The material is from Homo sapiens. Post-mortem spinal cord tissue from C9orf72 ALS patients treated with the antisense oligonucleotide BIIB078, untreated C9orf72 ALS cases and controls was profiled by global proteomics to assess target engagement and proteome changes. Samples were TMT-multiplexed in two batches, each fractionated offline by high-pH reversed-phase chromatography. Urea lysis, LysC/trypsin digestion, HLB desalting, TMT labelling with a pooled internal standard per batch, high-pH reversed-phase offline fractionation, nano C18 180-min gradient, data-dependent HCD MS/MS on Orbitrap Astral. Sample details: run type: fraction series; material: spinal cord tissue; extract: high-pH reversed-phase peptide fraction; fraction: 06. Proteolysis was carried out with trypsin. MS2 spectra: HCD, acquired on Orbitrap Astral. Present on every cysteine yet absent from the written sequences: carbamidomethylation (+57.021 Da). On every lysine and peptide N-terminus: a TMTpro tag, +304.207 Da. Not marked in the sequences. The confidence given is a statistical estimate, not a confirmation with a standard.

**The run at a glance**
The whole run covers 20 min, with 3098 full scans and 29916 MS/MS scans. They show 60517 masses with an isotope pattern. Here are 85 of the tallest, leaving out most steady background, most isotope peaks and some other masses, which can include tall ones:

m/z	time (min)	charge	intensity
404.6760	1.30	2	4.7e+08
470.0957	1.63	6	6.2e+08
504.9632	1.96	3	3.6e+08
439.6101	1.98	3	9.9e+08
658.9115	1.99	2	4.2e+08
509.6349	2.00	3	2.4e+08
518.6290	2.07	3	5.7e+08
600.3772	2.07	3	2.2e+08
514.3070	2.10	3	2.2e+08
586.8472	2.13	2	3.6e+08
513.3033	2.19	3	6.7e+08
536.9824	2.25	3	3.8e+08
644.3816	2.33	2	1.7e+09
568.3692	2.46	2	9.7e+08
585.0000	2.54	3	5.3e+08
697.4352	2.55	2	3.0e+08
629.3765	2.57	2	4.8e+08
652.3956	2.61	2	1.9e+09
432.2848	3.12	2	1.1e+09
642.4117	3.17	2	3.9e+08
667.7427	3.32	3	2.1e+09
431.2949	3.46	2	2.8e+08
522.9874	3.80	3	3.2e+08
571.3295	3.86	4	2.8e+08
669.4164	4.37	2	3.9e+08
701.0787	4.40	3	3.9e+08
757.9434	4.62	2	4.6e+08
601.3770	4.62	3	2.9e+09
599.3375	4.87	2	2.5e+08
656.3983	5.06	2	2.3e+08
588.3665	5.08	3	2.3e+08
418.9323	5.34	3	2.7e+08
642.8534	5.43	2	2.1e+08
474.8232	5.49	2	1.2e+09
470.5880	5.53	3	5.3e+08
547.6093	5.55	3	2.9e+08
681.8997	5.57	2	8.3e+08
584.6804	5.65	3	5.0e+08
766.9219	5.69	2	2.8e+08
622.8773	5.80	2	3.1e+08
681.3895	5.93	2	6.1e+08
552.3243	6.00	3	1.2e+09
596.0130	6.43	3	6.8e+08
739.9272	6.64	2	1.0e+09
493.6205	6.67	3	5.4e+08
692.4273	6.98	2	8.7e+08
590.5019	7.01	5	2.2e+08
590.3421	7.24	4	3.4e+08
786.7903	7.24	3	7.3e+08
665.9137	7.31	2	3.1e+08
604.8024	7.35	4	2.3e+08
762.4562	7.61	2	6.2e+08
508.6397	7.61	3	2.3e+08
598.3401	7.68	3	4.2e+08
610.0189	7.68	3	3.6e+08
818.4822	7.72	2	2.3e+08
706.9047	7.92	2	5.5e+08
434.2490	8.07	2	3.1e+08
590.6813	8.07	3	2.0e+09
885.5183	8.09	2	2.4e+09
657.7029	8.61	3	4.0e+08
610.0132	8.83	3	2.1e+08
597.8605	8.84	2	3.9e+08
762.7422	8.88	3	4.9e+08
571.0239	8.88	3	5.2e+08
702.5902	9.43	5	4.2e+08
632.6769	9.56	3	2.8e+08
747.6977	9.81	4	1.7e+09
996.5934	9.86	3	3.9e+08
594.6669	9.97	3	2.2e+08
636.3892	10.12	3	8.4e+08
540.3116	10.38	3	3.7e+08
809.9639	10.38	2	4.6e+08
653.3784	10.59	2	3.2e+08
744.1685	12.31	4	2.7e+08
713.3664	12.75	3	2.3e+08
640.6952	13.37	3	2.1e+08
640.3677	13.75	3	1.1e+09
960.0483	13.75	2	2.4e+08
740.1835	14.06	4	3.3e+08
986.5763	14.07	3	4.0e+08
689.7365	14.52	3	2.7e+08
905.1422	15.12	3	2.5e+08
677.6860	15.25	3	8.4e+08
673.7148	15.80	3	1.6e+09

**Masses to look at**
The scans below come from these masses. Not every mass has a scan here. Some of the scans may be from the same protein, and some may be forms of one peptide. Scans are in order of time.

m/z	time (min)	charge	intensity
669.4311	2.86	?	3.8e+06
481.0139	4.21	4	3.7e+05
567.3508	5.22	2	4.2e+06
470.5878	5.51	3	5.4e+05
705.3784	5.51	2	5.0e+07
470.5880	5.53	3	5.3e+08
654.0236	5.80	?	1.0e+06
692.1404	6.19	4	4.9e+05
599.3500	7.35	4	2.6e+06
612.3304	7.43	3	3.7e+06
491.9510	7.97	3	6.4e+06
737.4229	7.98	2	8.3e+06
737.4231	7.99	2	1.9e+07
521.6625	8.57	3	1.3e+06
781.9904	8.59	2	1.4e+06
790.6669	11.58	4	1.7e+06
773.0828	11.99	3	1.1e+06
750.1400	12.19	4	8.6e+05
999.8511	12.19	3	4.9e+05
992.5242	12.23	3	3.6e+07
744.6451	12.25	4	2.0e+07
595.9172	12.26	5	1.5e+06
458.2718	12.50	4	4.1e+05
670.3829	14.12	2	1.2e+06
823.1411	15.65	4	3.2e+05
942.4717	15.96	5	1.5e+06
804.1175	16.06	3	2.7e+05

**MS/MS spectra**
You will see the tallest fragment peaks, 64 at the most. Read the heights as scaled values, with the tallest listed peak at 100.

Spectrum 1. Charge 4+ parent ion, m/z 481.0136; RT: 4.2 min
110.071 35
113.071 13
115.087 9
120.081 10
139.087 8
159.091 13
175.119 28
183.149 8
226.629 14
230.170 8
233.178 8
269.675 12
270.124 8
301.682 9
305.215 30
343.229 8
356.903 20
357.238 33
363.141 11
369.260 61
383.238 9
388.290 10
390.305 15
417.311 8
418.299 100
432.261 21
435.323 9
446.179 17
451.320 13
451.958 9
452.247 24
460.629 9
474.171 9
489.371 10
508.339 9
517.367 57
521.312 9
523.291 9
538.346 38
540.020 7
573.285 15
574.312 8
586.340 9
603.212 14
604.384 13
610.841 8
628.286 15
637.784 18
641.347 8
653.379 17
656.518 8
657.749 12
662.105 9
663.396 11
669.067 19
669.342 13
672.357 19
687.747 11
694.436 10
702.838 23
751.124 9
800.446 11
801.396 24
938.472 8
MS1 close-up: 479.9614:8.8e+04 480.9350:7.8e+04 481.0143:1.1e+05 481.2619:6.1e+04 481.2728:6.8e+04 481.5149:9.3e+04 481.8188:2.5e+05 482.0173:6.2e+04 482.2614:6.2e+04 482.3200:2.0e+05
Peak assignments:
mz,ion
418.299,b1+
517.367,b2+
110.071,imm. H
305.215,tag ion
175.119,y1+
801.396,y6+
702.838,y12++
672.357,y5+
637.784,y11-NH3++
573.285,y4+
390.305,a1+
363.141,internal-N(-nh3)GAH
120.081,imm. F
489.371,a2+
938.472,y7+
Best candidate: IVLQN(-nh3)GAHEVFNHR
Certainty: low, 45%
Other candidates: IVLQ(-nh3)NGAHEVFNHR (very low, 30%)
Localization is not certain.

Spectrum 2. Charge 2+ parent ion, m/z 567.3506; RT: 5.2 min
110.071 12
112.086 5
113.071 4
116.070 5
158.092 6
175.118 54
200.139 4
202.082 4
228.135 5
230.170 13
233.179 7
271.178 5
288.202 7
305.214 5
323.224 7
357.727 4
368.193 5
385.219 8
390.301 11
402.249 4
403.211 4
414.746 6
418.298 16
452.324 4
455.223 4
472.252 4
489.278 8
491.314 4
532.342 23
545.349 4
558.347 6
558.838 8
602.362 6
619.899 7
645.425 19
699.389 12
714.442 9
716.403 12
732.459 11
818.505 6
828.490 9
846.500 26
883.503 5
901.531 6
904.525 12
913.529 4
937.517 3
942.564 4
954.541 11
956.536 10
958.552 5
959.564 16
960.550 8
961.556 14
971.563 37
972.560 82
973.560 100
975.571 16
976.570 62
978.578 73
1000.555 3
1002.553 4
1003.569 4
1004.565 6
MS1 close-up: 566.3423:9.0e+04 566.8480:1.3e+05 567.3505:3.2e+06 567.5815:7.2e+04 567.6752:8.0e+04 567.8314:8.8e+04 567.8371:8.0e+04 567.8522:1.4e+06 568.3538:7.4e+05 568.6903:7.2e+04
Peak assignments:
mz,ion
175.118,y1+
532.342,b2+
645.425,b3+
418.298,b1+
716.403,y6+
732.459,b4+
390.301,a1+
714.442,b4-H2O+
385.219,y3-NH3+
489.278,y4+
558.838,parent-NH3++
158.092,y1-NH3+
602.362,y5+
558.347,parent-H2O++
112.086,imm. R-NH3
305.214,tag ion
472.252,y4-NH3+
942.564,b6-NH3+
402.249,y3+
Best candidate: LNLSQVR
Certainty: moderate, 65%

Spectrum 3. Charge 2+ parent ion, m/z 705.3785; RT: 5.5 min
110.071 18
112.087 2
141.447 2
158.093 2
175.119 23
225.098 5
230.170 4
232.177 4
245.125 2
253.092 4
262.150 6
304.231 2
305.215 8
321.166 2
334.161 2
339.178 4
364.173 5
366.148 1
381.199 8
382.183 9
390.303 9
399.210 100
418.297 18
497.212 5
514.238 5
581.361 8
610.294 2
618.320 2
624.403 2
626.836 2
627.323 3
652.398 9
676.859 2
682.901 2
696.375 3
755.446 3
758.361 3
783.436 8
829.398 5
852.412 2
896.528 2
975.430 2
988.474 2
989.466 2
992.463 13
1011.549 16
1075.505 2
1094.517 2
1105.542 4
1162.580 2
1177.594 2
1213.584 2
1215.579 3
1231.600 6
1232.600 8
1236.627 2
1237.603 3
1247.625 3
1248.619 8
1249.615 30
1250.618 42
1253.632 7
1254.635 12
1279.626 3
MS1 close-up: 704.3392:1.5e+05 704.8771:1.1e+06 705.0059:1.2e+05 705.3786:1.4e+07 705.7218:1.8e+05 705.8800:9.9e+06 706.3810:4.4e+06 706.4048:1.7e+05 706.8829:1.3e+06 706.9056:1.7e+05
Peak assignments:
mz,ion
399.210,y3+
175.119,y1+
418.297,b1+
110.071,imm. H
1011.549,b6+
992.463,y8+
382.183,y3-NH3+
652.398,b3+
390.303,a1+
305.215,tag ion
381.199,y3-H2O+
581.361,b2+
783.436,b4+
262.150,y2+
497.212,y4-NH3+
225.098,internal-HS
829.398,y7+
514.238,y4+
253.092,internal-DH
696.375,parent-H2O++
755.446,a4+
627.323,y5+
758.361,y6+
618.320,b8++
896.528,b5+
245.125,y2-NH3+
624.403,a3+
975.430,y8-NH3+
112.087,imm. R-NH3
158.093,y1-NH3+
610.294,y5-NH3+
366.148,internal-YAM
Best candidate: LYAMLDHSR
Certainty: very high, 99%

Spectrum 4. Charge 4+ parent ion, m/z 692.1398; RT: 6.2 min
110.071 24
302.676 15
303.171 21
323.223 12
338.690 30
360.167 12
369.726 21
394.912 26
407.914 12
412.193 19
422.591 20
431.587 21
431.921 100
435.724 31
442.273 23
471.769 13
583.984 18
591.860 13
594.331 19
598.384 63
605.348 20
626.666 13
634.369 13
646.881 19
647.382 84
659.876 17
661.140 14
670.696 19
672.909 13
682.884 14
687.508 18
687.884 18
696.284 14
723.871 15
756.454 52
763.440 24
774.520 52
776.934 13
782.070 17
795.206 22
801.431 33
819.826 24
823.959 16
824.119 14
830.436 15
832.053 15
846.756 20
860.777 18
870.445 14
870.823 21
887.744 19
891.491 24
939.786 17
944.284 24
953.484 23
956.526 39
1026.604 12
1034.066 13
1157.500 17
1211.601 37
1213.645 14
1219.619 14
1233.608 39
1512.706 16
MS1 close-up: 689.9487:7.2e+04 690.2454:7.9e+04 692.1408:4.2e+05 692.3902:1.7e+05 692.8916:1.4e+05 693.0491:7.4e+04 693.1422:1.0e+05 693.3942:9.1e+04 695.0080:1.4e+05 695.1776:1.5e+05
Peak assignments:
mz,ion
431.921,b6+++
647.382,b6++
598.384,y2+
756.454,y4+
338.690,b3++
110.071,imm. H
891.491,b10++
442.273,b1+
303.171,b2++
369.726,y4-H2O++
670.696,b12+++
687.884,parent-NH3++++
1034.066,b13++
Best candidate: HYAKGQPYIDEVGTFK
Certainty: very high, 99%

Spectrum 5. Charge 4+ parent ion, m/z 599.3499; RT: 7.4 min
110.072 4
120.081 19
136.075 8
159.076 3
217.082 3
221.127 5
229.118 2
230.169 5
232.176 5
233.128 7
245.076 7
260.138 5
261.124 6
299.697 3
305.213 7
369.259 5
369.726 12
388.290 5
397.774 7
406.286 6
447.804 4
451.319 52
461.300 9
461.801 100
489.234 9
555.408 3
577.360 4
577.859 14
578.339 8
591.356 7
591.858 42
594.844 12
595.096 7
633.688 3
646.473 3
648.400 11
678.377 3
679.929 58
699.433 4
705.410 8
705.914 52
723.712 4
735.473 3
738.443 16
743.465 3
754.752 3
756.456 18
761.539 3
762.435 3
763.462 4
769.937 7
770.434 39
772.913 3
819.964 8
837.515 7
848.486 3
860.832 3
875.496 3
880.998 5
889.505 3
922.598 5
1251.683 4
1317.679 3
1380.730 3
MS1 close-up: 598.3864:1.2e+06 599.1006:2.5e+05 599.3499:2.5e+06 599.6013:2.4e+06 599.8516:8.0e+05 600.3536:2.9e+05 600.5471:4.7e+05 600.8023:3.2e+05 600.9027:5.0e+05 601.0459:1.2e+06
Compared with scan 4, this peptide measures about 371.16 Da lighter. Shared peaks include that scan's y4+. Shifted by that mass, divided by the ion's charge: that scan's b6++ to 461.801 (b3++ here), b10++ to 705.914 (b7++ here), b13++ to 848.486 (b10++ here).
Peak assignments:
mz,ion
461.801,b3++
451.319,y1+
705.914,b7++
591.858,b5++
770.434,b8++
120.081,imm. F
756.456,y4+
738.443,y4-H2O+
594.844,parent-H2O++++
369.726,y4-H2O++
648.400,b6++
489.234,internal-PYID
819.964,b9++
136.075,imm. Y
595.096,parent-NH3++++
305.213,tag ion
233.128,internal-PY-CO
245.076,internal-DE
397.774,b2++
837.515,y5-H2O+
261.124,internal-PY
369.259,b1++
922.598,b3+
699.433,y3+
299.697,y2++
217.082,internal-DE-CO
159.076,internal-GT
848.486,b10++
229.118,internal-ID
Best candidate: KGQPYIDEVGTFK
Certainty: very high, 99%

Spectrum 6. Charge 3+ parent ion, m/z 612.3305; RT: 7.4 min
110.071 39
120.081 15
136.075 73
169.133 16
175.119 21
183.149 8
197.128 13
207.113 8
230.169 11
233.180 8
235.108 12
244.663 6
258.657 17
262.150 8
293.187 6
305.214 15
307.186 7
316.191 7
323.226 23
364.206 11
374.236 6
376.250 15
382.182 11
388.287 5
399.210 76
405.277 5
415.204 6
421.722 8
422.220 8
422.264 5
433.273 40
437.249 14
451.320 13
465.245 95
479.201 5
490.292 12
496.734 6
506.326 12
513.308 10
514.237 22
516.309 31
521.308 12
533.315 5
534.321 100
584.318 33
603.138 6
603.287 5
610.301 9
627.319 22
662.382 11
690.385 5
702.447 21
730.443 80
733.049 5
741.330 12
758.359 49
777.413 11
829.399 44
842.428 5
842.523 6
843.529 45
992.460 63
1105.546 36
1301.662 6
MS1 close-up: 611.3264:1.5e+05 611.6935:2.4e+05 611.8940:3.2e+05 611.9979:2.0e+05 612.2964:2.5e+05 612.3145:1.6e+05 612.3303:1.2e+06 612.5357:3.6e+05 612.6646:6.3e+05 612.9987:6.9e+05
Compared with scan 3, this peptide measures about 425.23 Da heavier. Recurring here: that scan's y1+, y2+, y3+, y4+, y5+, y6+, y7+ and y8+. Moved by the same mass: that scan's b1+ to 843.529 (b5+ here).
Peak assignments:
mz,ion
534.321,b2+
730.443,b4+
399.210,y3+
136.075,imm. Y
992.460,y8+
758.359,y6+
843.529,b5+
829.399,y7+
433.273,b1+
110.071,imm. H
1105.546,y9+
516.309,b2-H2O+
627.319,y5+
514.237,y4+
702.447,a4+
175.119,y1+
169.133,internal-PV-CO
305.214,tag ion
197.128,internal-PV
741.330,y6-NH3+
235.108,internal-YA
506.326,a2+
382.182,y3-NH3+
262.150,y2+
207.113,internal-YA-CO
1301.662,y11+
415.204,y7++
496.734,y8++
405.277,a1+
Best candidate: QTPVLYAMLDHSR
Certainty: very high, 99%

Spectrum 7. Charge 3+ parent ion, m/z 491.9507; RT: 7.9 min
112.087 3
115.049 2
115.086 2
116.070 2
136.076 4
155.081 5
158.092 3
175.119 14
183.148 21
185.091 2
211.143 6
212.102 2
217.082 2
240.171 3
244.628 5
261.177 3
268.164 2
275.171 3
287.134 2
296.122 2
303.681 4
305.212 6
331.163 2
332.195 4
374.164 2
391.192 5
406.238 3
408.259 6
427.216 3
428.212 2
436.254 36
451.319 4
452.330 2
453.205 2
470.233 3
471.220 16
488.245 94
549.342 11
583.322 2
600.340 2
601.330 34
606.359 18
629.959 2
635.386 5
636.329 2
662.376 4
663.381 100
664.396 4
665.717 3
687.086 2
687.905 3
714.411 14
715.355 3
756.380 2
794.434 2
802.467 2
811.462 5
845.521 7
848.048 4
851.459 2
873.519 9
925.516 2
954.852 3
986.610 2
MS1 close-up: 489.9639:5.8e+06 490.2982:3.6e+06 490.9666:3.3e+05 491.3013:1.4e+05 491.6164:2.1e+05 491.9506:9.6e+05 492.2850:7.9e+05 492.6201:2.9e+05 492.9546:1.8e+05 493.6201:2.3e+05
Peak assignments:
mz,ion
663.381,b4+
488.245,y4+
436.254,b1+
601.330,y5+
183.148,internal-PI-CO
606.359,b3+
471.220,y4-NH3+
175.119,y1+
714.411,y6+
549.342,b2+
873.519,b6+
845.521,a6+
211.143,internal-PI
408.259,a1+
305.212,tag ion
244.628,y4++
391.192,y3+
155.081,internal-GP
635.386,a4+
811.462,y7+
470.233,y4-H2O+
427.216,internal-LPSE
406.238,y7++
158.092,y1-NH3+
112.087,imm. R-NH3
925.516,y9+
217.082,internal-SE
185.091,internal-PS
268.164,internal-GPI
374.164,y3-NH3+
287.134,y2-NH3+
851.459,y8-NH3+
986.610,b7+
115.049,internal-GG
794.434,y7-NH3+
583.322,y5-H2O+
212.102,internal-GGP
Best candidate: MIGGPILPSER
Certainty: very high, 99%

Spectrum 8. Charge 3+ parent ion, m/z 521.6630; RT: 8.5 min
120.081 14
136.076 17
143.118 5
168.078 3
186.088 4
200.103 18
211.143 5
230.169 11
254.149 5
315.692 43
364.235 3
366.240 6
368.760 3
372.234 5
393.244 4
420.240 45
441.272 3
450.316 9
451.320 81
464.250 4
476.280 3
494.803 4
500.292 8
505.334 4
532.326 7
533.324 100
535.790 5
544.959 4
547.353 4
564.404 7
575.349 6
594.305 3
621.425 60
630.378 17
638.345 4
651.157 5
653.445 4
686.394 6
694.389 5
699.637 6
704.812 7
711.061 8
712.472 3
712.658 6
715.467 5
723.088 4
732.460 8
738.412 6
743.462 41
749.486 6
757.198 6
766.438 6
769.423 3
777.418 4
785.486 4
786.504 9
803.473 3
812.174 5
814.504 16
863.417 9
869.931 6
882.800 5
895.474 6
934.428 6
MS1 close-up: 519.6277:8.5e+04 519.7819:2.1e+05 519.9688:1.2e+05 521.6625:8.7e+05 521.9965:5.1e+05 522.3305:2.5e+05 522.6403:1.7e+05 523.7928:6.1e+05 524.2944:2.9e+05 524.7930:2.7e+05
Peak assignments:
mz,ion
533.324,b2+
451.320,y1+
621.425,y3+
420.240,b1+
743.462,b4+
200.103,internal-AQ
630.378,b3+
814.504,b5+
786.504,a5+
732.460,y4-NH3+
564.404,y2+
749.486,y4+
211.143,internal-LP
715.467,a4+
505.334,a2+
186.088,internal-QG
Best candidate: DLPLAQGIK
Certainty: very high, 99%

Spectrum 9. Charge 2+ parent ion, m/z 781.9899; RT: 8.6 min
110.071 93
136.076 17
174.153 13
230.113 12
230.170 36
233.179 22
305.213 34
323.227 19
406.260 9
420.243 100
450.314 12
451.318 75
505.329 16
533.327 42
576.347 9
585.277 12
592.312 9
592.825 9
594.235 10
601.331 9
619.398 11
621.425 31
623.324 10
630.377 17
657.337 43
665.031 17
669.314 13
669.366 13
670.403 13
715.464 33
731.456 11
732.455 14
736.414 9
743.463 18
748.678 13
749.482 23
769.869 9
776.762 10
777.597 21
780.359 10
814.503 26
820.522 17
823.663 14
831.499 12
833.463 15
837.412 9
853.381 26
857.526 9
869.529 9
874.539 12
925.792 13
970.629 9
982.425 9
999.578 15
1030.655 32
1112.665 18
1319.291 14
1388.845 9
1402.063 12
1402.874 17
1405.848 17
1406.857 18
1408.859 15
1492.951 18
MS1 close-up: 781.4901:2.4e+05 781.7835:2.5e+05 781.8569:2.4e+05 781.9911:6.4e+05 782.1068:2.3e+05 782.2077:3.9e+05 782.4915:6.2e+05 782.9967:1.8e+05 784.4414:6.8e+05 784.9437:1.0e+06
The same neutral mass as scan 8, in a different charge state and at about the same time. Shared peaks include that scan's b1+, b2+, b3+, b4+, b5+, y1+, y3+ and y4+.
Peak assignments:
mz,ion
420.243,b1+
451.318,y1+
533.327,b2+
305.213,tag ion
715.464,a4+
1030.655,y7+
621.425,y3+
814.503,b5+
749.482,y4+
743.463,b4+
1112.665,b8+
820.522,y5+
630.377,b3+
505.329,a2+
999.578,b7+
732.455,y4-NH3+
Best candidate: DLPLAQGIK
Certainty: very high, 99%

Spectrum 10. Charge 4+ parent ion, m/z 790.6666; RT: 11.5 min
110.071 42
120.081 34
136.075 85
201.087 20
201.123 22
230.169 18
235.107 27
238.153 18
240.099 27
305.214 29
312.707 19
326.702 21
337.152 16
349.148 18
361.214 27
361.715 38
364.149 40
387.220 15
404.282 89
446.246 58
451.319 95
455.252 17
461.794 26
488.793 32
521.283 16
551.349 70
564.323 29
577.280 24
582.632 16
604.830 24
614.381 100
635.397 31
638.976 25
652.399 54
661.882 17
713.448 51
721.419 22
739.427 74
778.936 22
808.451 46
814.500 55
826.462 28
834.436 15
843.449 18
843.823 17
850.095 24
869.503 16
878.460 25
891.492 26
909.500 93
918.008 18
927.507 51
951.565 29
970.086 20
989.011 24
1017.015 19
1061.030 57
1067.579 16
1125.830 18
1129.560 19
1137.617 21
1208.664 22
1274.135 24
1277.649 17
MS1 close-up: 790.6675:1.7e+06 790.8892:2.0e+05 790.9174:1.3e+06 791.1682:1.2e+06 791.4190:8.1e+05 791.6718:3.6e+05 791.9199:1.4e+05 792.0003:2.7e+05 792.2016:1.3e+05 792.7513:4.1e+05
Peak assignments:
mz,ion
614.381,y2+
451.319,y1+
909.500,b6-H2O+
404.282,b1+
136.075,imm. Y
739.427,b4+
551.349,b2+
814.500,y4+
652.399,b3+
927.507,b6+
713.448,y3+
808.451,b5-H2O+
110.071,imm. H
364.149,internal-YAE
120.081,imm. F
951.565,y5+
305.214,tag ion
826.462,b5+
235.107,internal-YA
878.460,y13++
604.830,y8++
201.123,internal-IS
721.419,b4-H2O+
1208.664,y8+
1137.617,y7+
201.087,internal-AE
1017.015,y16++
349.148,internal-GGYA
834.436,y12-NH3++
Best candidate: VFTSSTISGGYAEYALAADHTVYK
Certainty: very high, 99%

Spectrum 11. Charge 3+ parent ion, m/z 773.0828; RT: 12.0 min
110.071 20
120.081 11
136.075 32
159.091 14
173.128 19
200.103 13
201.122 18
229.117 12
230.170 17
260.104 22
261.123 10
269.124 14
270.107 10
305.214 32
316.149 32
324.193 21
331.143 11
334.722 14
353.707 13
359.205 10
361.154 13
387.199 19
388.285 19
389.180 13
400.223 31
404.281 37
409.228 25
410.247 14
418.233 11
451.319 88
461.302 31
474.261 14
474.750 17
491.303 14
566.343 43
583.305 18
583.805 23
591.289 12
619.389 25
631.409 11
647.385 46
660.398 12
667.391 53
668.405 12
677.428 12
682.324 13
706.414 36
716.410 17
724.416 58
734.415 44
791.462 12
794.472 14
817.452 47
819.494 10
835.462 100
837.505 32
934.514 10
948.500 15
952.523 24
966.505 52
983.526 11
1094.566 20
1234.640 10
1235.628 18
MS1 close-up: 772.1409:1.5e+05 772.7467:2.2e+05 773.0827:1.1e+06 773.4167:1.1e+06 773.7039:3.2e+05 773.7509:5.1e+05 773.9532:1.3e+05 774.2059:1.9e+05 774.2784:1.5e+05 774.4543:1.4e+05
Peak assignments:
mz,ion
835.462,b5+
451.319,y1+
724.416,y4+
667.391,y3+
966.505,b6+
817.452,b5-H2O+
647.385,b3+
734.415,b4+
566.343,y2+
404.281,b1+
706.414,y4-H2O+
316.149,internal-SLD
837.505,y5+
305.214,tag ion
461.302,b2+
619.389,a3+
952.523,y6+
260.104,internal-MQ
1094.566,b7+
173.128,internal-SL-CO
201.122,internal-SL
716.410,b4-H2O+
948.500,b6-H2O+
159.091,imm. W
410.247,y5-H2O++
361.154,internal-TMQ
353.707,y4-H2O++
200.103,internal-QA
229.117,internal-LD
331.143,internal-MQA
819.494,y5-H2O+
934.514,y6-H2O+
1234.640,b9-H2O+
Best candidate: VGWSTMQASLDLGTDK
Certainty: very high, 99%

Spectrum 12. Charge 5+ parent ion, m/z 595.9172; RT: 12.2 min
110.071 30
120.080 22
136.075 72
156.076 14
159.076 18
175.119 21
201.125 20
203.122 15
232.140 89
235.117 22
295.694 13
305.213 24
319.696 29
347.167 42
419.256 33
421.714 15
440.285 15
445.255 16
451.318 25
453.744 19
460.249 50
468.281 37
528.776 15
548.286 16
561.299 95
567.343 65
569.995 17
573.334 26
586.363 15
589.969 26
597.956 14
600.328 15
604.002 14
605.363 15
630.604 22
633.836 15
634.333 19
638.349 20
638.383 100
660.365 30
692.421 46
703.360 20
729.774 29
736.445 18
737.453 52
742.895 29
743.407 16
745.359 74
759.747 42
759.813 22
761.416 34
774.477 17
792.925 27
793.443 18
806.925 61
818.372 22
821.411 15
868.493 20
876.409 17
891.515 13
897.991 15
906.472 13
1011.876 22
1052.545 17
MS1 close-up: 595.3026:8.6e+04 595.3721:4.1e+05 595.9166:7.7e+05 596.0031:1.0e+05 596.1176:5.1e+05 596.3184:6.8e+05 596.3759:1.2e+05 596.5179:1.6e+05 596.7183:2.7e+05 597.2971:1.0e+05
Peak assignments:
mz,ion
638.383,b3+
561.299,y5+
232.140,y2+
136.075,imm. Y
567.343,b2+
806.925,b12++
737.453,b4+
460.249,y4+
347.167,y3+
468.281,b1+
761.416,y7+
660.365,y6+
110.071,imm. H
742.895,b11++
305.213,tag ion
235.117,internal-PH
175.119,y1+
703.360,y20+++
868.493,b5+
201.125,internal-TV
634.333,y12++ M+1
453.744,y8-H2O++
159.076,internal-TG
1052.545,y10+
445.255,internal-PPHI
743.407,y7-H2O+
600.328,b8++
633.836,y12++
440.285,a1+
906.472,y8-H2O+
Best candidate: YVAVMPPHIGDQPLTGAYTVTLDGR
Certainty: very high, 99%

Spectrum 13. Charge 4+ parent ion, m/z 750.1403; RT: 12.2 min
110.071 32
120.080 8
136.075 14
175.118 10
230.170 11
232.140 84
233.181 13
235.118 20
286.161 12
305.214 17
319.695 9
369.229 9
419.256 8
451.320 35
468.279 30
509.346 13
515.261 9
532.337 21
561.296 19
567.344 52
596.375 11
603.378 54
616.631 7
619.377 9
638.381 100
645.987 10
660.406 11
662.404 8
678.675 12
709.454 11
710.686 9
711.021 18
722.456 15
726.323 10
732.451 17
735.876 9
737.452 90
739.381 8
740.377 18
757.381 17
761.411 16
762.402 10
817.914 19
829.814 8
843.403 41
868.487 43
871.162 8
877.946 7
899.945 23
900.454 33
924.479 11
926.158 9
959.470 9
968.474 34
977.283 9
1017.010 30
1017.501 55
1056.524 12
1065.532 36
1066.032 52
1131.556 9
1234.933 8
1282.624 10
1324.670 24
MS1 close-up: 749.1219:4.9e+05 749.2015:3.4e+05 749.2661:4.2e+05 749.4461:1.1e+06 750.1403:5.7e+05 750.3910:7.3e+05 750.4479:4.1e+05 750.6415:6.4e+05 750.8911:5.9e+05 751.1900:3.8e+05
Relative to scan 12, the neutral mass is about 21.98 Da heavier. Shared peaks include scan 12's b2+, b3+, b4+, b5+, y1+, y2+, y5+ and y7+. Moved by the same mass, divided by the ion's charge: scan 12's b12++ to 817.914, y20+++ to 710.686.
Peak assignments:
mz,ion
638.381,b3+
737.452,b4+
232.140,y2+
567.344,b2+
1066.032,y20++ M+1
868.487,b5+
843.403,y16++
1065.532,y20++
968.474,y18++
900.454,y17++ M+1
110.071,imm. H
468.279,b1+
1017.010,y19++
899.945,y17++
235.118,internal-PH
561.296,y5+
817.914,b12++
711.021,y20+++ M+1
305.214,tag ion
761.411,y7+
136.075,imm. Y
1056.524,y20-H2O++
924.479,y8+
709.454,a4+
645.987,y18+++
175.118,y1+
959.470,y18-H2O++
710.686,y20+++
Best candidate: YVAVMPPHIGDQPLTGAYTVTLDGR with a sodium ion in place of a proton (+21.982 Da) (unlocalised)
Certainty: high, 90%

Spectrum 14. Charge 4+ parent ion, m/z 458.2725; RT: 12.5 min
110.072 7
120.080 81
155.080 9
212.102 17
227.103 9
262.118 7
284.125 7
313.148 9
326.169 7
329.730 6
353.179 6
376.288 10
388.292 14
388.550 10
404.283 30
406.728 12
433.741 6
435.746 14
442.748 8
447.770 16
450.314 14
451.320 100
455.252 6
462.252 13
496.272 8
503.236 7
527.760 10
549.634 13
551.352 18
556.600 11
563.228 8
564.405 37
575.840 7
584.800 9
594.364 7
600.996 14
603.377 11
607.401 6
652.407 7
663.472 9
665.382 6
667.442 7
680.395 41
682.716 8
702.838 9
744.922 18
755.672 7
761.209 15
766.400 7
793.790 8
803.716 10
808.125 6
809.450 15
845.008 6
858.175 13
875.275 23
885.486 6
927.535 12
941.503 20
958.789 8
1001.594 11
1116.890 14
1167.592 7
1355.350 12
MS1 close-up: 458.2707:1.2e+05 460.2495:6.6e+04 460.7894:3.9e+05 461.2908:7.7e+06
Peak assignments:
mz,ion
451.320,y1+
120.080,imm. F
680.395,b3+
564.405,y2+
404.283,b1+
941.503,b6+
551.352,b2+
212.102,internal-GGP
809.450,b4-H2O+
376.288,a1+
663.472,y3+
155.080,internal-GP
227.103,internal-PE
284.125,internal-GPE
575.840,y8++
262.118,internal-FGG
326.169,internal-PEV
1167.592,b8+
Best candidate: VFEFGGPEVLK
Certainty: very high, 99%

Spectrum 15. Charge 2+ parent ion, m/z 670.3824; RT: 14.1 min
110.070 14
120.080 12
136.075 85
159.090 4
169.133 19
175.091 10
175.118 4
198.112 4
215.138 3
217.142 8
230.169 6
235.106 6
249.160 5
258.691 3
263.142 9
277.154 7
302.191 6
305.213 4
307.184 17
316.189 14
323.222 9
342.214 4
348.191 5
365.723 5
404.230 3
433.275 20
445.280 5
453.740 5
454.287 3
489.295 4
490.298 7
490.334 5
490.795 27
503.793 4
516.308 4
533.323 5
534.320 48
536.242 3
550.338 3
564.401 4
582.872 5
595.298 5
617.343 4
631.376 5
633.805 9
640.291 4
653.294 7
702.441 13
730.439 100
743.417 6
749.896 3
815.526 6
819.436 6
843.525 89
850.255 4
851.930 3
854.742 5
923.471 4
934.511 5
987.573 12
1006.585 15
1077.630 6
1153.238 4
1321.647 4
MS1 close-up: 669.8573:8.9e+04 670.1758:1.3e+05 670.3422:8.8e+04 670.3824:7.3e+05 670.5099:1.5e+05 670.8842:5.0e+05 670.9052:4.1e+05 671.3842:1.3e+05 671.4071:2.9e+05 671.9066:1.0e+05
Relative to scan 6, the neutral mass is about 495.22 Da lighter. Shared peaks include that scan's b1+, b2+, b4+ and b5+. Moved by the same mass: that scan's y6+ to 263.142 (y2+ here).
Peak assignments:
mz,ion
730.439,b4+
843.525,b5+
136.075,imm. Y
534.320,b2+
433.275,b1+
1006.585,b6+
702.441,a4+
263.142,y2+
277.154,internal-LY
815.526,a5+
235.106,internal-YA
1077.630,b7+
631.376,b3+
249.160,internal-LY-CO
348.191,internal-LYA
305.213,tag ion
516.308,b2-H2O+
Best candidate: QTPVLYAML
Certainty: very high, 99%

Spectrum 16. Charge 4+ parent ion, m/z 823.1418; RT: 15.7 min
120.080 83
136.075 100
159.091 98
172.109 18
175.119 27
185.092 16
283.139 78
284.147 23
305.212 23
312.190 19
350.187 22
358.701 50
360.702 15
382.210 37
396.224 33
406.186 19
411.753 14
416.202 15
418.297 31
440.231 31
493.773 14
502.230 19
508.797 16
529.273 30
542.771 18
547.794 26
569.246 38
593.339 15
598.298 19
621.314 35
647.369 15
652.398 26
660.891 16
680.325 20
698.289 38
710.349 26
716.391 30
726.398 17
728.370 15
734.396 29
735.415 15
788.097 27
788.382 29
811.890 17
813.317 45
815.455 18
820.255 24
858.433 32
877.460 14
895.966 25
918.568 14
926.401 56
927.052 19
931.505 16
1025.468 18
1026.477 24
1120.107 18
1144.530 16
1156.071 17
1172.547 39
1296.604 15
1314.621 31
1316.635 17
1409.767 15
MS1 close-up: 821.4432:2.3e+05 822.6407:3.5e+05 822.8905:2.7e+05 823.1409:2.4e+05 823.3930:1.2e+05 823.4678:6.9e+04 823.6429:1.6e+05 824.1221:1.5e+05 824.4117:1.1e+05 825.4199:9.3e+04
Peak assignments:
mz,ion
136.075,imm. Y
159.091,imm. W
120.080,imm. F
283.139,internal-PGQ
926.401,y7+
813.317,y6+
1172.547,y9+
698.289,y5+
569.246,y4+
382.210,internal-PGQV
1314.621,b9+
418.297,b1+
716.391,b4-H2O+
529.273,internal-PGQVF
734.396,b4+
175.119,y1+
1026.477,y8+ M+1
305.212,tag ion
406.186,y3+
1025.468,y8+
811.890,y14-H2O++
185.092,internal-SP
1144.530,b7+
1296.604,b9-H2O+
647.369,b3+
Best candidate: LNDSYSCLGWFSPGQVFVLDEYCAR selected as M+2
Certainty: very high, 99%

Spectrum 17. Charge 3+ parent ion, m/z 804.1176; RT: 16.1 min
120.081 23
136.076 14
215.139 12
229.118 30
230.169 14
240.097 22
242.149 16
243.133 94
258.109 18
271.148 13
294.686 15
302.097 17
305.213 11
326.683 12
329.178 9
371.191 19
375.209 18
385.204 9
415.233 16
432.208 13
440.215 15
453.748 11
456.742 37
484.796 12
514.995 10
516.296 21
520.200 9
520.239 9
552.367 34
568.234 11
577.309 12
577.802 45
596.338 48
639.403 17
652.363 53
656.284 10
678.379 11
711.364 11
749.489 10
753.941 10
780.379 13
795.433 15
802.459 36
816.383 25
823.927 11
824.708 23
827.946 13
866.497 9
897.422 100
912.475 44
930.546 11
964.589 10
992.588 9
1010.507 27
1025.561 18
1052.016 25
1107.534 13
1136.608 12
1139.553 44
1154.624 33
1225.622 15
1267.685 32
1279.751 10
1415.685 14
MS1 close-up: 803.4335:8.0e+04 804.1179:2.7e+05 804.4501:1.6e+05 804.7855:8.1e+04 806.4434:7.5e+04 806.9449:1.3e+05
Peak assignments:
mz,ion
652.363,b3+
912.475,b5+
802.459,y4+
552.367,y2+
1267.685,b8+
120.081,imm. F
1025.561,b6+
639.403,y3+
136.076,imm. Y
1136.608,b7-H2O+
305.213,tag ion
Best candidate: AFEPYLEILEVYSTK
Certainty: very high, 99%

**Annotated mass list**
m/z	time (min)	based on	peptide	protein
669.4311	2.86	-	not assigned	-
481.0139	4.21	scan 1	IVLQN(-nh3)GAHEVFNHR (only a guess)	CRYZ, if the peptide is right
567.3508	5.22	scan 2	LNLSQVR (uncertain)	DDX1, if the peptide is right
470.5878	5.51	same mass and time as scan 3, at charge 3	LYAMLDHSR	MPZ
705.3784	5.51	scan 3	LYAMLDHSR	MPZ
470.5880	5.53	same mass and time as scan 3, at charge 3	LYAMLDHSR	MPZ
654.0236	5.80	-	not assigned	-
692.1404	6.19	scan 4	HYAKGQPYIDEVGTFK	MPZ
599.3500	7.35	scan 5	KGQPYIDEVGTFK	MPZ
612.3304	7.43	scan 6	QTPVLYAMLDHSR	MPZ
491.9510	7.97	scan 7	MIGGPILPSER	ALDH7A1
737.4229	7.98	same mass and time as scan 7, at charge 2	MIGGPILPSER	ALDH7A1
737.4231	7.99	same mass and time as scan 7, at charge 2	MIGGPILPSER	ALDH7A1
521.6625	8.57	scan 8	DLPLAQGIK	ALDH7A1
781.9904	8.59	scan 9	DLPLAQGIK	ALDH7A1
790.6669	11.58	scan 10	VFTSSTISGGYAEYALAADHTVYK	CRYZ
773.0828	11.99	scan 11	VGWSTMQASLDLGTDK	DDX1
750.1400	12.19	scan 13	YVAVMPPHIGDQPLTGAYTVTLDGR, carrying a sodium ion in place of a proton (+21.982 Da) at an undetermined site	BLVRB
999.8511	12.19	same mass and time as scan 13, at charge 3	YVAVMPPHIGDQPLTGAYTVTLDGR with a sodium ion in place of a proton (+21.982 Da); the site is not settled	BLVRB
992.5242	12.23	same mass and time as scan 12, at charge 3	YVAVMPPHIGDQPLTGAYTVTLDGR	BLVRB
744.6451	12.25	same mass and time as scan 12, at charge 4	YVAVMPPHIGDQPLTGAYTVTLDGR	BLVRB
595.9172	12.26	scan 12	YVAVMPPHIGDQPLTGAYTVTLDGR	BLVRB
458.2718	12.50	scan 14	VFEFGGPEVLK	CRYZ
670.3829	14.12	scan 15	QTPVLYAML	MPZ
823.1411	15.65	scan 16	LNDSYSCLGWFSPGQVFVLDEYCAR selected as M+2	CADPS (or a close relative)
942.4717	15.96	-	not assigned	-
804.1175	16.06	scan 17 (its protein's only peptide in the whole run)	AFEPYLEILEVYSTK	SGPL1 (rests on one peptide)

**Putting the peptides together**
- Scans 3, 4, 5, 6 and 15: 5 peptides of Myelin protein P0 (MPZ, P25189). These scans cover residues 81-96 and 215-227 of its 248 residues.
- Scans 7, 8 and 9: 2 peptides of Alpha-aminoadipic semialdehyde dehydrogenase (ALDH7A1, P49419). These scans cover residues 163-173 and 529-537 of its 539 residues.
- Scans 10 and 14: 2 peptides of Quinone oxidoreductase (CRYZ, Q08257). These scans cover residues 13-23 and 93-116 of its 329 residues. Scan 1 may belong here too.